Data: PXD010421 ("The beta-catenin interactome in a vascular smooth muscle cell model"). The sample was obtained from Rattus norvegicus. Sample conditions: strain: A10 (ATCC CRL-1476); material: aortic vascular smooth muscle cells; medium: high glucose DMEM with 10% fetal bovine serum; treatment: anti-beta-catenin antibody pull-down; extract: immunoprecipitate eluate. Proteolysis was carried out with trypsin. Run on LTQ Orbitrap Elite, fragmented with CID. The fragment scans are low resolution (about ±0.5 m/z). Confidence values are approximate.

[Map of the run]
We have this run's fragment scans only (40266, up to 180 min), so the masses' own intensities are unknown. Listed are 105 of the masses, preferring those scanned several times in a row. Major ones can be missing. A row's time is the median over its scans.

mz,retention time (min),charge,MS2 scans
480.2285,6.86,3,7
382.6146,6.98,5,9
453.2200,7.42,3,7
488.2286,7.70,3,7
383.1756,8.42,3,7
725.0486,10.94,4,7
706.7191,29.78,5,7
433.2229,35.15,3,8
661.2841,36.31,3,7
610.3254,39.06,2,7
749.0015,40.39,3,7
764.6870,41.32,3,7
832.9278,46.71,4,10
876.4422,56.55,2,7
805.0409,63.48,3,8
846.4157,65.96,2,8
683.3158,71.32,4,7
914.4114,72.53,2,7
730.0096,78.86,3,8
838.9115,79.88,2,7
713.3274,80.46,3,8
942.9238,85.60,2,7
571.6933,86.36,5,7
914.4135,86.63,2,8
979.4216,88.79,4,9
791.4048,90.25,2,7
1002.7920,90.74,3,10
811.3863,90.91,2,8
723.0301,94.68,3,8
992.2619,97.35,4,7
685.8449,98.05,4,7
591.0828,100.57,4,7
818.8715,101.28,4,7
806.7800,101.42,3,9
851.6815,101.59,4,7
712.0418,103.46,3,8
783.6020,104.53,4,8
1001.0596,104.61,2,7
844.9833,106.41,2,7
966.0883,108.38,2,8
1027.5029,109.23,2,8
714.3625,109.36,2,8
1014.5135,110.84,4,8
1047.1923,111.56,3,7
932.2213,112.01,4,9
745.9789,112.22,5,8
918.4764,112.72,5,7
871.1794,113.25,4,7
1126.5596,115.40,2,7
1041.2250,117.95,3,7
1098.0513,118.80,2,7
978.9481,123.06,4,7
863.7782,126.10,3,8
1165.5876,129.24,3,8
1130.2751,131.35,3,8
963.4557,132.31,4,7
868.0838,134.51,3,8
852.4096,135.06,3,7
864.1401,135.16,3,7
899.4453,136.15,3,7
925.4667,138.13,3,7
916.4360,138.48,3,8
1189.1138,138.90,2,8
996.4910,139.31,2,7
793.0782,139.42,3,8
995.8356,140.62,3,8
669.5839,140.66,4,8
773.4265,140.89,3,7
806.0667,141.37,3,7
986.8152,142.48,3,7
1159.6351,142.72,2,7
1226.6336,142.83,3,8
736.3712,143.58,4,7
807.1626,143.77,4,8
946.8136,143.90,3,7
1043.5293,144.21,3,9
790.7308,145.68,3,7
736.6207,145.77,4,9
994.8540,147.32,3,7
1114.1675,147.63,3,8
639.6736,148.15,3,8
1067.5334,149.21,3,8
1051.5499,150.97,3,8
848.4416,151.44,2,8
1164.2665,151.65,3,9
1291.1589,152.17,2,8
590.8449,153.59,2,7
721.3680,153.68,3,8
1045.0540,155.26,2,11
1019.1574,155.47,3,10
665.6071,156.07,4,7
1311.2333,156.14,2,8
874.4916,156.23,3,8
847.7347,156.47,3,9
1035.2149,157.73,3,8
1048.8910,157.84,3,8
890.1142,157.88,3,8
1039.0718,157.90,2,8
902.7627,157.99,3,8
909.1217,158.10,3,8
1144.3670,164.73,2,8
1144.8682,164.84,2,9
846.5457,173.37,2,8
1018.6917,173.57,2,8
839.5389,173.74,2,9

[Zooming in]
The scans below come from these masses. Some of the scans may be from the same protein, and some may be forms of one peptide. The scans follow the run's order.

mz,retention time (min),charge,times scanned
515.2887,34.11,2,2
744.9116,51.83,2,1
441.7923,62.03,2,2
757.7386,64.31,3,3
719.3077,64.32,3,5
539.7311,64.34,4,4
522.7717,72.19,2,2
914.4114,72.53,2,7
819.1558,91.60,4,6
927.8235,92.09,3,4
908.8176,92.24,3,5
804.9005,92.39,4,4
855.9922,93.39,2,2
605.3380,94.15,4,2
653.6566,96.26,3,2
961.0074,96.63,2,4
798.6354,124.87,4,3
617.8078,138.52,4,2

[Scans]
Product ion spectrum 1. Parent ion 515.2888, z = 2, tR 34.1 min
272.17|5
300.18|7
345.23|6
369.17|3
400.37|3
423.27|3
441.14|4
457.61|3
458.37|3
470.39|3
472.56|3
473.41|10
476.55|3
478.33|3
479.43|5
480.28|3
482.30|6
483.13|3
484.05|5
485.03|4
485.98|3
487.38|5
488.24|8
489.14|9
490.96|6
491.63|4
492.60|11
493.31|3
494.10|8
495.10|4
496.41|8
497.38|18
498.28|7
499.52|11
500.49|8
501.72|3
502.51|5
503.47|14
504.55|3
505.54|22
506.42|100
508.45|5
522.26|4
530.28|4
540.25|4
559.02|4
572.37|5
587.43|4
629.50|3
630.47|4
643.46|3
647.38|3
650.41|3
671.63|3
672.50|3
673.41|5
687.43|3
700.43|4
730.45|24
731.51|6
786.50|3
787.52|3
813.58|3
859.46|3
Labelled peaks: 530.28 (y4+), 643.46 (y5+), 730.45 (y6+), 859.46 (y7+), 300.18 (b2+), 369.17 (b3-H2O+), 482.30 (b4-H2O+), 272.17 (a2+), 506.42 (prec-H2O++), 731.51 (y6+ isotope)
Interpretation: [Carbamidomethyl]-LESLNIQR, about even, 60%
Source protein: Eukaryotic translation initiation factor 3 subunit A (Eif3a, Q1JU68), if the peptide is right

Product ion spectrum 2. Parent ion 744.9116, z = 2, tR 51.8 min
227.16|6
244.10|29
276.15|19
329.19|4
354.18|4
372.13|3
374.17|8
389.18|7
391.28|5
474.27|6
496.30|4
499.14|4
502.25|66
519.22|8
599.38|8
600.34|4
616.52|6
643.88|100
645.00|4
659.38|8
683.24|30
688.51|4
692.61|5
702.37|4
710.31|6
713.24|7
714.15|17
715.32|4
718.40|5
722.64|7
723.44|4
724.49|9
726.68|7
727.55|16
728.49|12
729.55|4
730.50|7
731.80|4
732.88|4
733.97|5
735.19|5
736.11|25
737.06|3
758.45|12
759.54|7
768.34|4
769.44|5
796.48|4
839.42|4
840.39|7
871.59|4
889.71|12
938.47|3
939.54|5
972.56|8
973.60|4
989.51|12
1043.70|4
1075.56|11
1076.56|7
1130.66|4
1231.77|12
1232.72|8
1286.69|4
Labelled peaks: 496.30 (y4+), 659.38 (y5+), 758.45 (y6+), 871.59 (y7+), 972.56 (y8+), 1043.70 (y9+), 1231.77 (y11+), 616.52 (y11++), 499.14 (b5-H2O+), 1286.69 (a12+), 736.11 (prec-H2O++), 759.54 (y6+ isotope), 973.60 (y8+ isotope), 1232.72 (y11+ isotope)
Interpretation: [Carbamidomethyl]-TVTSATIVYHLAR, less likely, 35%
Source protein: Regulator of nonsense transcripts 1 (Upf1, A0A0U1RS25), if the peptide is right

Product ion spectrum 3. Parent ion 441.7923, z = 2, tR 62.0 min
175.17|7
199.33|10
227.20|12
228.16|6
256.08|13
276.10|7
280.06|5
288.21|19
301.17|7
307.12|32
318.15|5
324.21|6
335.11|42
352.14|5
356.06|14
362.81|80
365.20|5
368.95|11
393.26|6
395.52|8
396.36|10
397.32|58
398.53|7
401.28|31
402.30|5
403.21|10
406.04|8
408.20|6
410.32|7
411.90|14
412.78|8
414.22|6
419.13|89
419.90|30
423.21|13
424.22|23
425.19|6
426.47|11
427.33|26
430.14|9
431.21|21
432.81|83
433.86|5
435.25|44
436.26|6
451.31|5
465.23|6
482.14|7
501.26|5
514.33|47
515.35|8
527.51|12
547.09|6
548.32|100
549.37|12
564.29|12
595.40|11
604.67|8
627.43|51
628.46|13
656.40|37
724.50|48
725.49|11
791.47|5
Labelled peaks: 175.17 (y1+), 288.21 (y2+), 401.28 (y3+), 514.33 (y4+), 627.43 (y5+), 256.08 (b3+), 482.14 (b5+), 595.40 (b6+), 432.81 (prec-H2O++), 402.30 (y3+ isotope), 515.35 (y4+ isotope), 628.46 (y5+ isotope)
Interpretation: [Acetyl]-AAALLLLR, almost certain, 98%
Source protein: Mitochondrial inner membrane m-AAA protease component paraplegin (Spg7, Q7TT47)

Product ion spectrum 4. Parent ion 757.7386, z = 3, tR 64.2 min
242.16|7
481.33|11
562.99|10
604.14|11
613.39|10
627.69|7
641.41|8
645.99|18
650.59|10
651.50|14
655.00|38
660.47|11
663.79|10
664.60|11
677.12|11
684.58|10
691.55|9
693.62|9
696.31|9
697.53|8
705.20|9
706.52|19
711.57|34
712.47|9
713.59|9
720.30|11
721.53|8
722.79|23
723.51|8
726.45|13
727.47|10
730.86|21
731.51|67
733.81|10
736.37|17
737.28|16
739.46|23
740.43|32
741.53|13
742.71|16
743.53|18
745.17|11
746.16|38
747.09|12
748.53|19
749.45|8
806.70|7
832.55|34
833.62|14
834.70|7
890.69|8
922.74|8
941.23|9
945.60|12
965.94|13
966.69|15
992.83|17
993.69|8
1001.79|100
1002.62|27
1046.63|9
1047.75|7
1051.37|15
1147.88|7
Labelled peaks: 660.47 (y6+), 832.55 (y8+), 945.60 (y9+), 1046.63 (y10+), 1147.88 (y11+), 684.58 (y13++), 922.74 (y17++), 965.94 (y18++), 1001.79 (y19++), 1051.37 (y20++), 481.33 (b9++), 562.99 (b10++), 613.39 (b11++), 663.79 (b12++), 720.30 (b13++), 806.70 (b15++), 743.53 (y7-H2O+), 655.00 (b12-H2O++), 711.57 (b13-H2O++), 890.69 (b17-H2O++), 833.62 (y8+ isotope), 1047.75 (y10+ isotope)
Interpretation: [Carbamidomethyl]-IVASSHDHGYTTLATSVTLLK, highly likely, 85%
Source protein: SWI/SNF-related matrix-associated actin-dependent regulator of chromatin subfamily B member 1 (Smarcb1, Q4KLI0)

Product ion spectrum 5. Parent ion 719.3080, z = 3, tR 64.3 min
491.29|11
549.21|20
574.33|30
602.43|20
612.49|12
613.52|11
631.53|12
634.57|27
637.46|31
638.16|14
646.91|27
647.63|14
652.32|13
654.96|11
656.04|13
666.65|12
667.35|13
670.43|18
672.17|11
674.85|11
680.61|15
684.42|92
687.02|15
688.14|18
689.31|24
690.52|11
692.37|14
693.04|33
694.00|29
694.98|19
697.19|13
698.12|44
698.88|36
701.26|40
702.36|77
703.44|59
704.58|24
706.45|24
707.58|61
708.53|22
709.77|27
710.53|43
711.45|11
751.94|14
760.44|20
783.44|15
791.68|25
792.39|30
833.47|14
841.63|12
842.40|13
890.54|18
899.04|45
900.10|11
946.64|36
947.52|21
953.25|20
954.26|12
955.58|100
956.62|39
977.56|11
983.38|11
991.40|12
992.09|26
Labelled peaks: 574.33 (y4+), 689.31 (y5+), 602.43 (y10++), 760.44 (y12++), 899.04 (y14++), 955.58 (y15++), 953.25 (b7+), 991.40 (b16++), 637.46 (b5+ or y15+++), 954.26 (b7+ isotope)
Interpretation: FVINYDYPNSSEDYVHR and a potassium ion in place of a proton (+37.956 Da), position not fixed by the fragments, highly likely, 90%
Source protein: RNA helicase (Ddx17, A6HSS3)

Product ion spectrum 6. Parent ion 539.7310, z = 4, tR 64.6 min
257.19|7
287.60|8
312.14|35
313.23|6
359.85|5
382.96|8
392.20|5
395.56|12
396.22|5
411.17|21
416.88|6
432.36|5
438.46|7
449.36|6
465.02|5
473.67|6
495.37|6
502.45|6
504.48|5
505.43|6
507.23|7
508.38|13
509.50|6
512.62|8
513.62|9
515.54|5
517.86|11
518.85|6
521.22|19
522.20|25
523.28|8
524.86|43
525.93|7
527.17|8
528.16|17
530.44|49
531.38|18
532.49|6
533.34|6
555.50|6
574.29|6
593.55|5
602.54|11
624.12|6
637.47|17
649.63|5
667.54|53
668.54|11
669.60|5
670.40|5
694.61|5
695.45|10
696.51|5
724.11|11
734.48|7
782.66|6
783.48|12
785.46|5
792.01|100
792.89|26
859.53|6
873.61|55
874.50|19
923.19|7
Labelled peaks: 312.14 (y2+), 411.17 (y3+), 574.29 (y4+), 602.54 (y10++), 792.01 (b13++), 873.61 (b14++), 637.47 (b5+ or y15+++)
Interpretation: FVINYDYPNSSEDYVHR with a calcium ion in place of two protons (+37.947 Da) (unlocalised), about even, 40%
Source protein: RNA helicase (Ddx17, A6HSS3), if the peptide is right

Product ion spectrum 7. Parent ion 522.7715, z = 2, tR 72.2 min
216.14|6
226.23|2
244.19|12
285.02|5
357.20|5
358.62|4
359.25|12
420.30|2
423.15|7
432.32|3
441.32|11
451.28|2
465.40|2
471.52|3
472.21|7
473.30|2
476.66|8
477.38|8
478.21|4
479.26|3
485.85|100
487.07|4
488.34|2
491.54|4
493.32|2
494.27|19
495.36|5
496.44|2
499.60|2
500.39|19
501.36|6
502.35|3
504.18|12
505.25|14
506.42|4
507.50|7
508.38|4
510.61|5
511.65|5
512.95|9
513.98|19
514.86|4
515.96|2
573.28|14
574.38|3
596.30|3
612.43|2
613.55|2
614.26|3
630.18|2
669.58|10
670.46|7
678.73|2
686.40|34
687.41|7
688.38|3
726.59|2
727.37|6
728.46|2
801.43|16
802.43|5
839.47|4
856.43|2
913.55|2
Labelled peaks: 357.20 (y3+), 573.28 (y5+), 686.40 (y6+), 801.43 (y7+), 359.25 (b2+), 472.21 (b3+), 226.23 (y2-H2O+), 216.14 (a1+), 244.19 (y2+ or b1+), 513.98 (prec-H2O++), 473.30 (b3+ isotope), 574.38 (y5+ isotope), 687.41 (y6+ isotope), 802.43 (y7+ isotope)
Interpretation: [Carbamidomethyl]-WDLSELPK, more likely than not, 70%
Source protein: RNA helicase (Ddx17, A6HSS3), if the peptide is right

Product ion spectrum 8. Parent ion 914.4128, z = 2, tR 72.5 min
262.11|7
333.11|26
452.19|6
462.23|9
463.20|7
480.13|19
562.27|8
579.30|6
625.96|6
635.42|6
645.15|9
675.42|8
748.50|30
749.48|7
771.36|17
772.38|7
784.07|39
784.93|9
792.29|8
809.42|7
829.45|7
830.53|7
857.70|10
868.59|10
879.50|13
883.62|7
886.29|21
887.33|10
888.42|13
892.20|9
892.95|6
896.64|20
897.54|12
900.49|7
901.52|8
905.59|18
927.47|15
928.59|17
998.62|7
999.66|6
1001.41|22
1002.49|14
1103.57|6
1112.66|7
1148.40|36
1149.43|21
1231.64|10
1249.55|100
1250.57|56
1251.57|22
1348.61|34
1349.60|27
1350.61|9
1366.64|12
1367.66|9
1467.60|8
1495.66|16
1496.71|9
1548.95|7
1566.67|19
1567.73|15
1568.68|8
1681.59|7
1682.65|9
Labelled peaks: 901.52 (y7+), 927.47 (b7+), 1681.59 (b13+), 883.62 (y7-H2O+), 905.59 (prec-H2O++), 1682.65 (b13+ isotope)
Interpretation: [Carbamidomethyl]-SDFDEFERQLNENK, less likely, 25%
Source protein: Splicing factor U2AF subunit (U2af2, F2Z3T9), if the peptide is right

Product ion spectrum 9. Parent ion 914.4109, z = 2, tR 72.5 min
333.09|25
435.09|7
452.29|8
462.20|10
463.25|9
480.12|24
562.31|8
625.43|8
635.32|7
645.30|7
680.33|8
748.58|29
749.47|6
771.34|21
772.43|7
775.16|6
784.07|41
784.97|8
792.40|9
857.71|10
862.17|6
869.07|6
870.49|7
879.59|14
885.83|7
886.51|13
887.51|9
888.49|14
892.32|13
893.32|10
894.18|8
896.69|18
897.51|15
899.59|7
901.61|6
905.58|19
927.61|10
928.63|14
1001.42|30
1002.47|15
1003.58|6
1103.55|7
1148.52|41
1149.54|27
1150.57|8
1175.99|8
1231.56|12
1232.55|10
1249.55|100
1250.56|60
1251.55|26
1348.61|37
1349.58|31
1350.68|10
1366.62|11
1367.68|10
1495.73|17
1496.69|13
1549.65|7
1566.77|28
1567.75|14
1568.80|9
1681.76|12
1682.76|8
Labelled peaks: 901.61 (y7+), 1681.76 (b13+), 1549.65 (b12-H2O+), 905.58 (prec-H2O++), 1682.76 (b13+ isotope)
Interpretation: [Carbamidomethyl]-SDFDEFERQLNENK, less likely, 25%; SD[Carbamidomethyl]FDEFERQLNENK, less likely, 5%
Too few site-determining ions to place the modification firmly.
Source protein: Splicing factor U2AF subunit (U2af2, F2Z3T9), if the peptide is right

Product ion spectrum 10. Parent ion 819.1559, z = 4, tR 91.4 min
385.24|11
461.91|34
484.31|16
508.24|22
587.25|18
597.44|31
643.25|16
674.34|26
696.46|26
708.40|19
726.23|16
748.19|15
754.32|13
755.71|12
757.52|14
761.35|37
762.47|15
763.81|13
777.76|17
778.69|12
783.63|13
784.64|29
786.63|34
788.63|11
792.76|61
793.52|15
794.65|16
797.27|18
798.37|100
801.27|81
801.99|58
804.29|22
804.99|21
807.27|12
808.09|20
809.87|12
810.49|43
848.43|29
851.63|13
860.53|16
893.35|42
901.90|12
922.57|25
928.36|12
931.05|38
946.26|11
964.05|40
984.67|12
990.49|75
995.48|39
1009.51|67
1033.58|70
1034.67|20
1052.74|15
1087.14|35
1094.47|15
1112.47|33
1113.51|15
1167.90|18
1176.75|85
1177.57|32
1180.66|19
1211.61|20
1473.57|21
Labelled peaks: no ion series assigned
Interpretation: no confident match

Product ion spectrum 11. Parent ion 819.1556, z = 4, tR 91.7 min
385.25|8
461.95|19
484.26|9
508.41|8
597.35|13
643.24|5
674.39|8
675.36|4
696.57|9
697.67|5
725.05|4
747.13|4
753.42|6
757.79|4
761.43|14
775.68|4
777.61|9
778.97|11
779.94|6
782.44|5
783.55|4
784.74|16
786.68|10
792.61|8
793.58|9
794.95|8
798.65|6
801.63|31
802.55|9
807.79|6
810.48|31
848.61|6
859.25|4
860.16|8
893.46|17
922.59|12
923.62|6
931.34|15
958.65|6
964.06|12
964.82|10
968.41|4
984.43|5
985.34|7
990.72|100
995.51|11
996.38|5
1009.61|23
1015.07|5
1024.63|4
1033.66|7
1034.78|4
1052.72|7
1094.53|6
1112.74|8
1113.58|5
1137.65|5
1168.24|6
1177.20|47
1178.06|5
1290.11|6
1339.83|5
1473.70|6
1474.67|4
Labelled peaks: no ion series assigned
Interpretation: unknown

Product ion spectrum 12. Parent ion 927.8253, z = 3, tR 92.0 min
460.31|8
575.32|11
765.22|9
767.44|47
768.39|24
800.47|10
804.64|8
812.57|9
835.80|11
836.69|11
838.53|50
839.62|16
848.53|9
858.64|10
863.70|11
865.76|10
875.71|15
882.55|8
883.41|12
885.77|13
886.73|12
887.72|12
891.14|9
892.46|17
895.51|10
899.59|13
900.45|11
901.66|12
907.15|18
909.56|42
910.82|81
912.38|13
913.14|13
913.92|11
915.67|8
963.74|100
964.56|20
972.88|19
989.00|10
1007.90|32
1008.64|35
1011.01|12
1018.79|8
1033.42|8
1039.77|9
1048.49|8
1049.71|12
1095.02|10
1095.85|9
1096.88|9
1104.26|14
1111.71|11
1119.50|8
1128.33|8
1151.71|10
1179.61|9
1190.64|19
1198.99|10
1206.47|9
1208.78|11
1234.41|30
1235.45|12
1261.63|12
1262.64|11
Labelled peaks: 767.44 (y9+), 838.53 (y10+), 909.56 (y11+), 1111.71 (y13+), 1104.26 (y26++), 460.31 (b4+), 575.32 (b5+), 1048.49 (b10+), 1119.50 (b11+), 1190.64 (b12+), 1261.63 (b13+), 765.22 (b16++), 800.47 (b17++), 1007.90 (b22++), 1234.41 (b28++), 963.74 (b21-H2O++), 768.39 (y9+ isotope), 839.62 (y10+ isotope), 1262.64 (b13+ isotope)
Interpretation: [Carbamidomethyl]-AFLADPSAFAAAAPVAAATTAAPAAAAAPAK, less likely, 35%
Source protein: Large ribosomal subunit protein uL10 (Rplp0, P19945), if the peptide is right

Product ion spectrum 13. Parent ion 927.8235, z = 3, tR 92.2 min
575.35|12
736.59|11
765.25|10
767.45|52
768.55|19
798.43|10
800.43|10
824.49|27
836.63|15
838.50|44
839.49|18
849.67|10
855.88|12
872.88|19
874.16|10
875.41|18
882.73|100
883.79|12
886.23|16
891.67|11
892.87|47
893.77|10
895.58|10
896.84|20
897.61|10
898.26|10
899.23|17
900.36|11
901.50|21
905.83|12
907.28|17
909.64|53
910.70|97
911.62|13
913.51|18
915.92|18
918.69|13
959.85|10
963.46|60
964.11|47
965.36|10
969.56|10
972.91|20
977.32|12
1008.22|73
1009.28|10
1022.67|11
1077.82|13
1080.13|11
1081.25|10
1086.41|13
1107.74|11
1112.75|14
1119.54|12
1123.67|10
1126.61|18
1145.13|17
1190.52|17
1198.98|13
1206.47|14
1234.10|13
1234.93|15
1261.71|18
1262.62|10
Labelled peaks: 767.45 (y9+), 838.50 (y10+), 909.64 (y11+), 575.35 (b5+), 1119.54 (b11+), 1190.52 (b12+), 1261.71 (b13+), 765.25 (b16++), 800.43 (b17++), 1008.22 (b22++), 1198.98 (b27++), 1234.10 (b28++), 963.46 (b21-H2O++), 768.55 (y9+ isotope), 839.49 (y10+ isotope), 1262.62 (b13+ isotope)
Interpretation: [Carbamidomethyl]-AFLADPSAFAAAAPVAAATTAAPAAAAAPAK, less likely, 35%
Source protein: Large ribosomal subunit protein uL10 (Rplp0, P19945), if the peptide is right

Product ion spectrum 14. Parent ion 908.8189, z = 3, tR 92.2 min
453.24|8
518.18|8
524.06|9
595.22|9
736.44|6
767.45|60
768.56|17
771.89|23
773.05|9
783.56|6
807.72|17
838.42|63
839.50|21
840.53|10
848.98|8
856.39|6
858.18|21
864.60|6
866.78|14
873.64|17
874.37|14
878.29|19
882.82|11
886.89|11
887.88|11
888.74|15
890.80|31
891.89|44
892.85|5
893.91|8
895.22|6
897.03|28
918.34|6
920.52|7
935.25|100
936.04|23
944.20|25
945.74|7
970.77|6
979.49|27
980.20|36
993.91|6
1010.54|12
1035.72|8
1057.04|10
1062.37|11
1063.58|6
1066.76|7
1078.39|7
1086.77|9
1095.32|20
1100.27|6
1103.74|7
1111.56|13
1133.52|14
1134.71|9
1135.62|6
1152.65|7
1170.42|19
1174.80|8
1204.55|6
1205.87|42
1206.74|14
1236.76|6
Labelled peaks: 767.45 (y9+), 838.42 (y10+), 1010.54 (y12+), 1111.56 (y13+), 518.18 (b5+), 920.52 (b9+), 1062.37 (b11+), 1133.52 (b12+), 1204.55 (b13+), 736.44 (b16++), 771.89 (b17++), 807.72 (b18++), 858.18 (b19++), 944.20 (b21++), 979.49 (b22++), 1170.42 (b27++), 1205.87 (b28++), 848.98 (b19-H2O++), 935.25 (b21-H2O++), 768.56 (y9+ isotope), 839.50 (y10+ isotope)
Interpretation: AFLADPSAFAAAAPVAAATTAAPAAAAAPAK, highly likely, 90%
Source protein: Large ribosomal subunit protein uL10 (Rplp0, P19945)

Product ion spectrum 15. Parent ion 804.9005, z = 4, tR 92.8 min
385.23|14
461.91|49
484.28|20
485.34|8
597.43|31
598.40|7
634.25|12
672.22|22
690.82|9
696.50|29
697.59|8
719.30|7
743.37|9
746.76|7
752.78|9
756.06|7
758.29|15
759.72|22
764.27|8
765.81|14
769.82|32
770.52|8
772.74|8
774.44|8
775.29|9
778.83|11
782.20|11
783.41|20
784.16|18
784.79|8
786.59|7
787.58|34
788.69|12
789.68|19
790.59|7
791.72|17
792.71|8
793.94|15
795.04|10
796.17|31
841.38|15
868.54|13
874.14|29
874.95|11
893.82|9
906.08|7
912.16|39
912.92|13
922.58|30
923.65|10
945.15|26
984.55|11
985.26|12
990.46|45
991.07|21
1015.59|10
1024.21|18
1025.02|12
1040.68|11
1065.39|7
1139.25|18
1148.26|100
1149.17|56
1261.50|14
Labelled peaks: 385.23 (y3+), 484.28 (y4+), 597.43 (y5+), 696.50 (y6+), 922.58 (y8+), 461.91 (y8++), 985.26 (y18++), 990.46 (y26+++), 758.29 (b13++), 1040.68 (b18++), 1148.26 (b20++), 1261.50 (b22++), 841.38 (b22+++), 912.16 (b24+++), 1139.25 (b20-H2O++), 485.34 (y4+ isotope), 598.40 (y5+ isotope), 697.59 (y6+ isotope), 923.65 (y8+ isotope)
Interpretation: TFPLC[Carbamidomethyl]FDDHDPAVIHENASQPEVLVPIR, highly likely, 90%
Source protein: SWI/SNF-related matrix-associated actin-dependent regulator of chromatin subfamily B member 1 (Smarcb1, Q4KLI0)

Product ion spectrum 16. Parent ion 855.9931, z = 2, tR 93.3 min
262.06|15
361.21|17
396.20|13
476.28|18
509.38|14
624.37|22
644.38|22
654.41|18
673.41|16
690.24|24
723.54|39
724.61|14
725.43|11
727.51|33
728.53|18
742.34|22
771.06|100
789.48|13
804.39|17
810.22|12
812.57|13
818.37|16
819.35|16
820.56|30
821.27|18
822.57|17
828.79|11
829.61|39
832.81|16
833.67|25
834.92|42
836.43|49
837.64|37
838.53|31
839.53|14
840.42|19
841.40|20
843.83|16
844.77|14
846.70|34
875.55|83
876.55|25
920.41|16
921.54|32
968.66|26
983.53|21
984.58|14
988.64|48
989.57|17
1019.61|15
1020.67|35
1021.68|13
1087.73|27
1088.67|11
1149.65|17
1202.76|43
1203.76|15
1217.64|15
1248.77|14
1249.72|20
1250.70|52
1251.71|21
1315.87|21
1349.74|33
Labelled peaks: 262.06 (y2+), 476.28 (y4+), 875.55 (y8+), 988.64 (y9+), 1087.73 (y10+), 1202.76 (y11+), 1315.87 (y12+), 771.06 (y15++), 396.20 (b4+), 509.38 (b5+), 624.37 (b6+), 723.54 (b7+), 836.43 (b8+), 673.41 (y6-NH3+), 846.70 (prec-H2O++), 724.61 (b7+ isotope), 876.55 (y8+ isotope), 989.57 (y9+ isotope), 1088.67 (y10+ isotope), 1203.76 (y11+ isotope)
Interpretation: [Carbamidomethyl]-LPGAIDVIGQTITISR, highly likely, 85%
Source protein: Pre-mRNA 3'-end-processing factor FIP1 (Fip1l1, Q5U317)

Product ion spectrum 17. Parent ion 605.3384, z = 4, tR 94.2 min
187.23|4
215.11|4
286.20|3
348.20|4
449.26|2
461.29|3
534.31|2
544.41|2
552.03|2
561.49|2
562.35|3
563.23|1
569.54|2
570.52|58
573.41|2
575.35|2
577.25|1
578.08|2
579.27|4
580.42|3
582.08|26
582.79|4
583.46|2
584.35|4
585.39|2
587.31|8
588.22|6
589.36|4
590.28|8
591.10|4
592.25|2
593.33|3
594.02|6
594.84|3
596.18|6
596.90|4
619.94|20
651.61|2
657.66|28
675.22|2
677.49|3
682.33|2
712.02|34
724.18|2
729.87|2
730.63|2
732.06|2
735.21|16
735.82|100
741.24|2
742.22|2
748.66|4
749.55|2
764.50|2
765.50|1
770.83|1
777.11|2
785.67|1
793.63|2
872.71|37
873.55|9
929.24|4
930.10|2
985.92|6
Labelled peaks: 677.49 (y5+), 872.71 (y14++), 582.08 (y14+++), 929.24 (y15++), 619.94 (y15+++), 657.66 (y16+++), 712.02 (y17+++), 735.82 (y18+++), 215.11 (b2+), 596.90 (b11++), 187.23 (a2+)
Interpretation: TLAYLLPAIVHINH[Carbamidomethyl]QPYLER, about even, 40%; TLAYLLPAIVH[Carbamidomethyl]INHQPYLER, less likely, 30%
Too few site-determining ions to place the modification firmly.
Source protein: RNA helicase (Ddx17, A6HSS3), if the peptide is right

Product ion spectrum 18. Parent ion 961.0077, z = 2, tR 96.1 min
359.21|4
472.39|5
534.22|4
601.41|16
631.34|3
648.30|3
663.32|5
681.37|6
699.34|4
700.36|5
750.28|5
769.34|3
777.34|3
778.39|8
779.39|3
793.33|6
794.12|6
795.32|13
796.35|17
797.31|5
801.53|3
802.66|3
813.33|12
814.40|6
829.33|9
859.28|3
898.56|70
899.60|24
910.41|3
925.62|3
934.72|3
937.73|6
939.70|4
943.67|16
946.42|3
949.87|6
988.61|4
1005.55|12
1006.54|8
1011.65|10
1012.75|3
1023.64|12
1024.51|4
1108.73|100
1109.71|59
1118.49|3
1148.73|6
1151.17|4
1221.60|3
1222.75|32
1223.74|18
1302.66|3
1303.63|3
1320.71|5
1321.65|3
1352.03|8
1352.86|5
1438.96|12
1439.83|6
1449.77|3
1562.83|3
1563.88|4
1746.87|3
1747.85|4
Labelled peaks: 359.21 (y3+), 472.39 (y4+), 601.41 (y5+), 700.36 (y6+), 801.53 (y7+), 898.56 (y8+), 1011.65 (y9+), 1108.73 (y10+), 1222.75 (y11+), 1438.96 (y13+), 829.33 (y15++), 699.34 (b6+), 813.33 (b7+), 910.41 (b8+), 1023.64 (b9+), 1221.60 (b11+), 1320.71 (b12+), 1449.77 (b13+), 1562.83 (b14+), 1746.87 (b16+), 681.37 (b6-H2O+), 795.32 (b7-H2O+), 796.35 (b7-NH3+), 1005.55 (b9-H2O+), 1302.66 (b12-H2O+), 1303.63 (b12-NH3+), 797.31 (b7-NH3+ isotope), 814.40 (b7+ isotope), 899.60 (y8+ isotope), 1012.75 (y9+ isotope), 1024.51 (b9+ isotope), 1109.71 (y10+ isotope), 1223.74 (y11+ isotope), 1321.65 (b12+ isotope), 1439.83 (y13+ isotope)
Interpretation: TYAFSENPLPTVEIAIR, almost certain, 99%
Source protein: SWI/SNF-related matrix-associated actin-dependent regulator of chromatin subfamily B member 1 (Smarcb1, Q4KLI0)

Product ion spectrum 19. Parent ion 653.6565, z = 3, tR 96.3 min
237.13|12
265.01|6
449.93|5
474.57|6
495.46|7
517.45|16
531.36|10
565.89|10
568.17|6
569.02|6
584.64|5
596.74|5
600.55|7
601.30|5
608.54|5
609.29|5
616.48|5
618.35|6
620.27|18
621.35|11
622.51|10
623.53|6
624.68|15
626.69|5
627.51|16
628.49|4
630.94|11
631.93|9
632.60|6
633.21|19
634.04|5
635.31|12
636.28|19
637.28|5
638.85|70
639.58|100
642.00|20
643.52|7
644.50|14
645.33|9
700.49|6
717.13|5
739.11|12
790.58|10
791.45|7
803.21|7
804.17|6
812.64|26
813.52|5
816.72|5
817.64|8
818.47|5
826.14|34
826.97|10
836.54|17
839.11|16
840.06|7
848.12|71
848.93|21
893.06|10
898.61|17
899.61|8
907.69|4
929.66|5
Labelled peaks: no ion series assigned
Interpretation: not identified

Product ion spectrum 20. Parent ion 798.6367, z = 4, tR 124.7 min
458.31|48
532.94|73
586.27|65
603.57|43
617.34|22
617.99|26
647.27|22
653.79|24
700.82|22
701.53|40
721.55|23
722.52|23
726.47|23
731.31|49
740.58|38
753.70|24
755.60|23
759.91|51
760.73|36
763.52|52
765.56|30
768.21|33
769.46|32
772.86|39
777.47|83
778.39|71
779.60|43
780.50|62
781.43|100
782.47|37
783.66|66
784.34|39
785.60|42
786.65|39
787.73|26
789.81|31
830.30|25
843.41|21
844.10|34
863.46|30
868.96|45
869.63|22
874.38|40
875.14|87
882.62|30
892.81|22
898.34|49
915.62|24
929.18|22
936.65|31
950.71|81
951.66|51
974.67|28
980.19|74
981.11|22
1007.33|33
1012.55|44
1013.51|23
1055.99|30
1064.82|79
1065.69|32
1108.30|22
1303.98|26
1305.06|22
Labelled peaks: no ion series assigned
Interpretation: unknown

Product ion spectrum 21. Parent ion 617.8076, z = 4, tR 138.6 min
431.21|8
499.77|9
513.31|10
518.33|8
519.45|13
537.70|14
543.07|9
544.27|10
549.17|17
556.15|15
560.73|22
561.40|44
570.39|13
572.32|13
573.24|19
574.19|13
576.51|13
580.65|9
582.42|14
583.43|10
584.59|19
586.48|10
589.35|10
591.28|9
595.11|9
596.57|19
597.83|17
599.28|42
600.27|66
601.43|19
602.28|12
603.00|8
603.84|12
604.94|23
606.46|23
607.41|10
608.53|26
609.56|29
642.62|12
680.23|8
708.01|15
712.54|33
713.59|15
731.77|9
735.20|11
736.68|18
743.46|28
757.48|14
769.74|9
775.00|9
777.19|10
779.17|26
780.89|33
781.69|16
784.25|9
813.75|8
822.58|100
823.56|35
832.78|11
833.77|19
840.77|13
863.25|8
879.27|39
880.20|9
Labelled peaks: 431.21 (y3+), 708.01 (y11++), 779.17 (y13++), 822.58 (y14++), 879.27 (y15++), 513.31 (b5+), 584.59 (b6+), 712.54 (b7+), 743.46 (y6+ or y12++), 713.59 (b7+ isotope)
Interpretation: KAEALAQISAAFEDLEQALQQR with a calcium ion in place of two protons (+37.947 Da) (unlocalised), about even, 40%
Source protein: Tripartite motif-containing protein 3 (Trim3, O70277), if the peptide is right

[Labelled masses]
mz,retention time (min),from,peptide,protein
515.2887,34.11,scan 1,[Carbamidomethyl]-LESLNIQR (uncertain),"Eif3a, if the peptide is right"
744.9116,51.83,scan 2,[Carbamidomethyl]-TVTSATIVYHLAR (only a guess),"Upf1, if the peptide is right"
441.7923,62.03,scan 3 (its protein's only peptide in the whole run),[Acetyl]-AAALLLLR,Spg7 (rests on one peptide)
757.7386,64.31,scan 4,[Carbamidomethyl]-IVASSHDHGYTTLATSVTLLK,Smarcb1
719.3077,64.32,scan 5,"FVINYDYPNSSEDYVHR and a potassium ion in place of a proton (+37.956 Da), position not fixed by the fragments",Ddx17
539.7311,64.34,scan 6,"FVINYDYPNSSEDYVHR plus a calcium ion in place of two protons (+37.947 Da), site not determined (only a guess)","Ddx17, if the peptide is right"
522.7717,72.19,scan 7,[Carbamidomethyl]-WDLSELPK (uncertain),"Ddx17, if the peptide is right"
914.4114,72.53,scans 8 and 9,[Carbamidomethyl]-SDFDEFERQLNENK (only a guess),"U2af2, if the peptide is right"
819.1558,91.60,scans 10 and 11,unknown,-
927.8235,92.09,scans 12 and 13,[Carbamidomethyl]-AFLADPSAFAAAAPVAAATTAAPAAAAAPAK (only a guess),"Rplp0, if the peptide is right"
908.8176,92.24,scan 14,AFLADPSAFAAAAPVAAATTAAPAAAAAPAK,Rplp0
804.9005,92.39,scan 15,TFPLC[Carbamidomethyl]FDDHDPAVIHENASQPEVLVPIR,Smarcb1
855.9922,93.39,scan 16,[Carbamidomethyl]-LPGAIDVIGQTITISR,Fip1l1
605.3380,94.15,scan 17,TLAYLLPAIVHINH[Carbamidomethyl]QPYLER (only a guess),"Ddx17, if the peptide is right"
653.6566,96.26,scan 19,unknown,-
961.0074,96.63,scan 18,TYAFSENPLPTVEIAIR,Smarcb1
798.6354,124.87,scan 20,unknown,-
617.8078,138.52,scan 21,"KAEALAQISAAFEDLEQALQQR plus a calcium ion in place of two protons (+37.947 Da), site not determined (only a guess)","Trim3, if the peptide is right"

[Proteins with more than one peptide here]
- Scans 4, 15 and 18: 3 peptides of SWI/SNF-related matrix-associated actin-dependent regulator of chromatin subfamily B member 1 (Smarcb1, Q4KLI0). These scans cover residues 63-83, 154-181 and 316-332 of its 376 residues.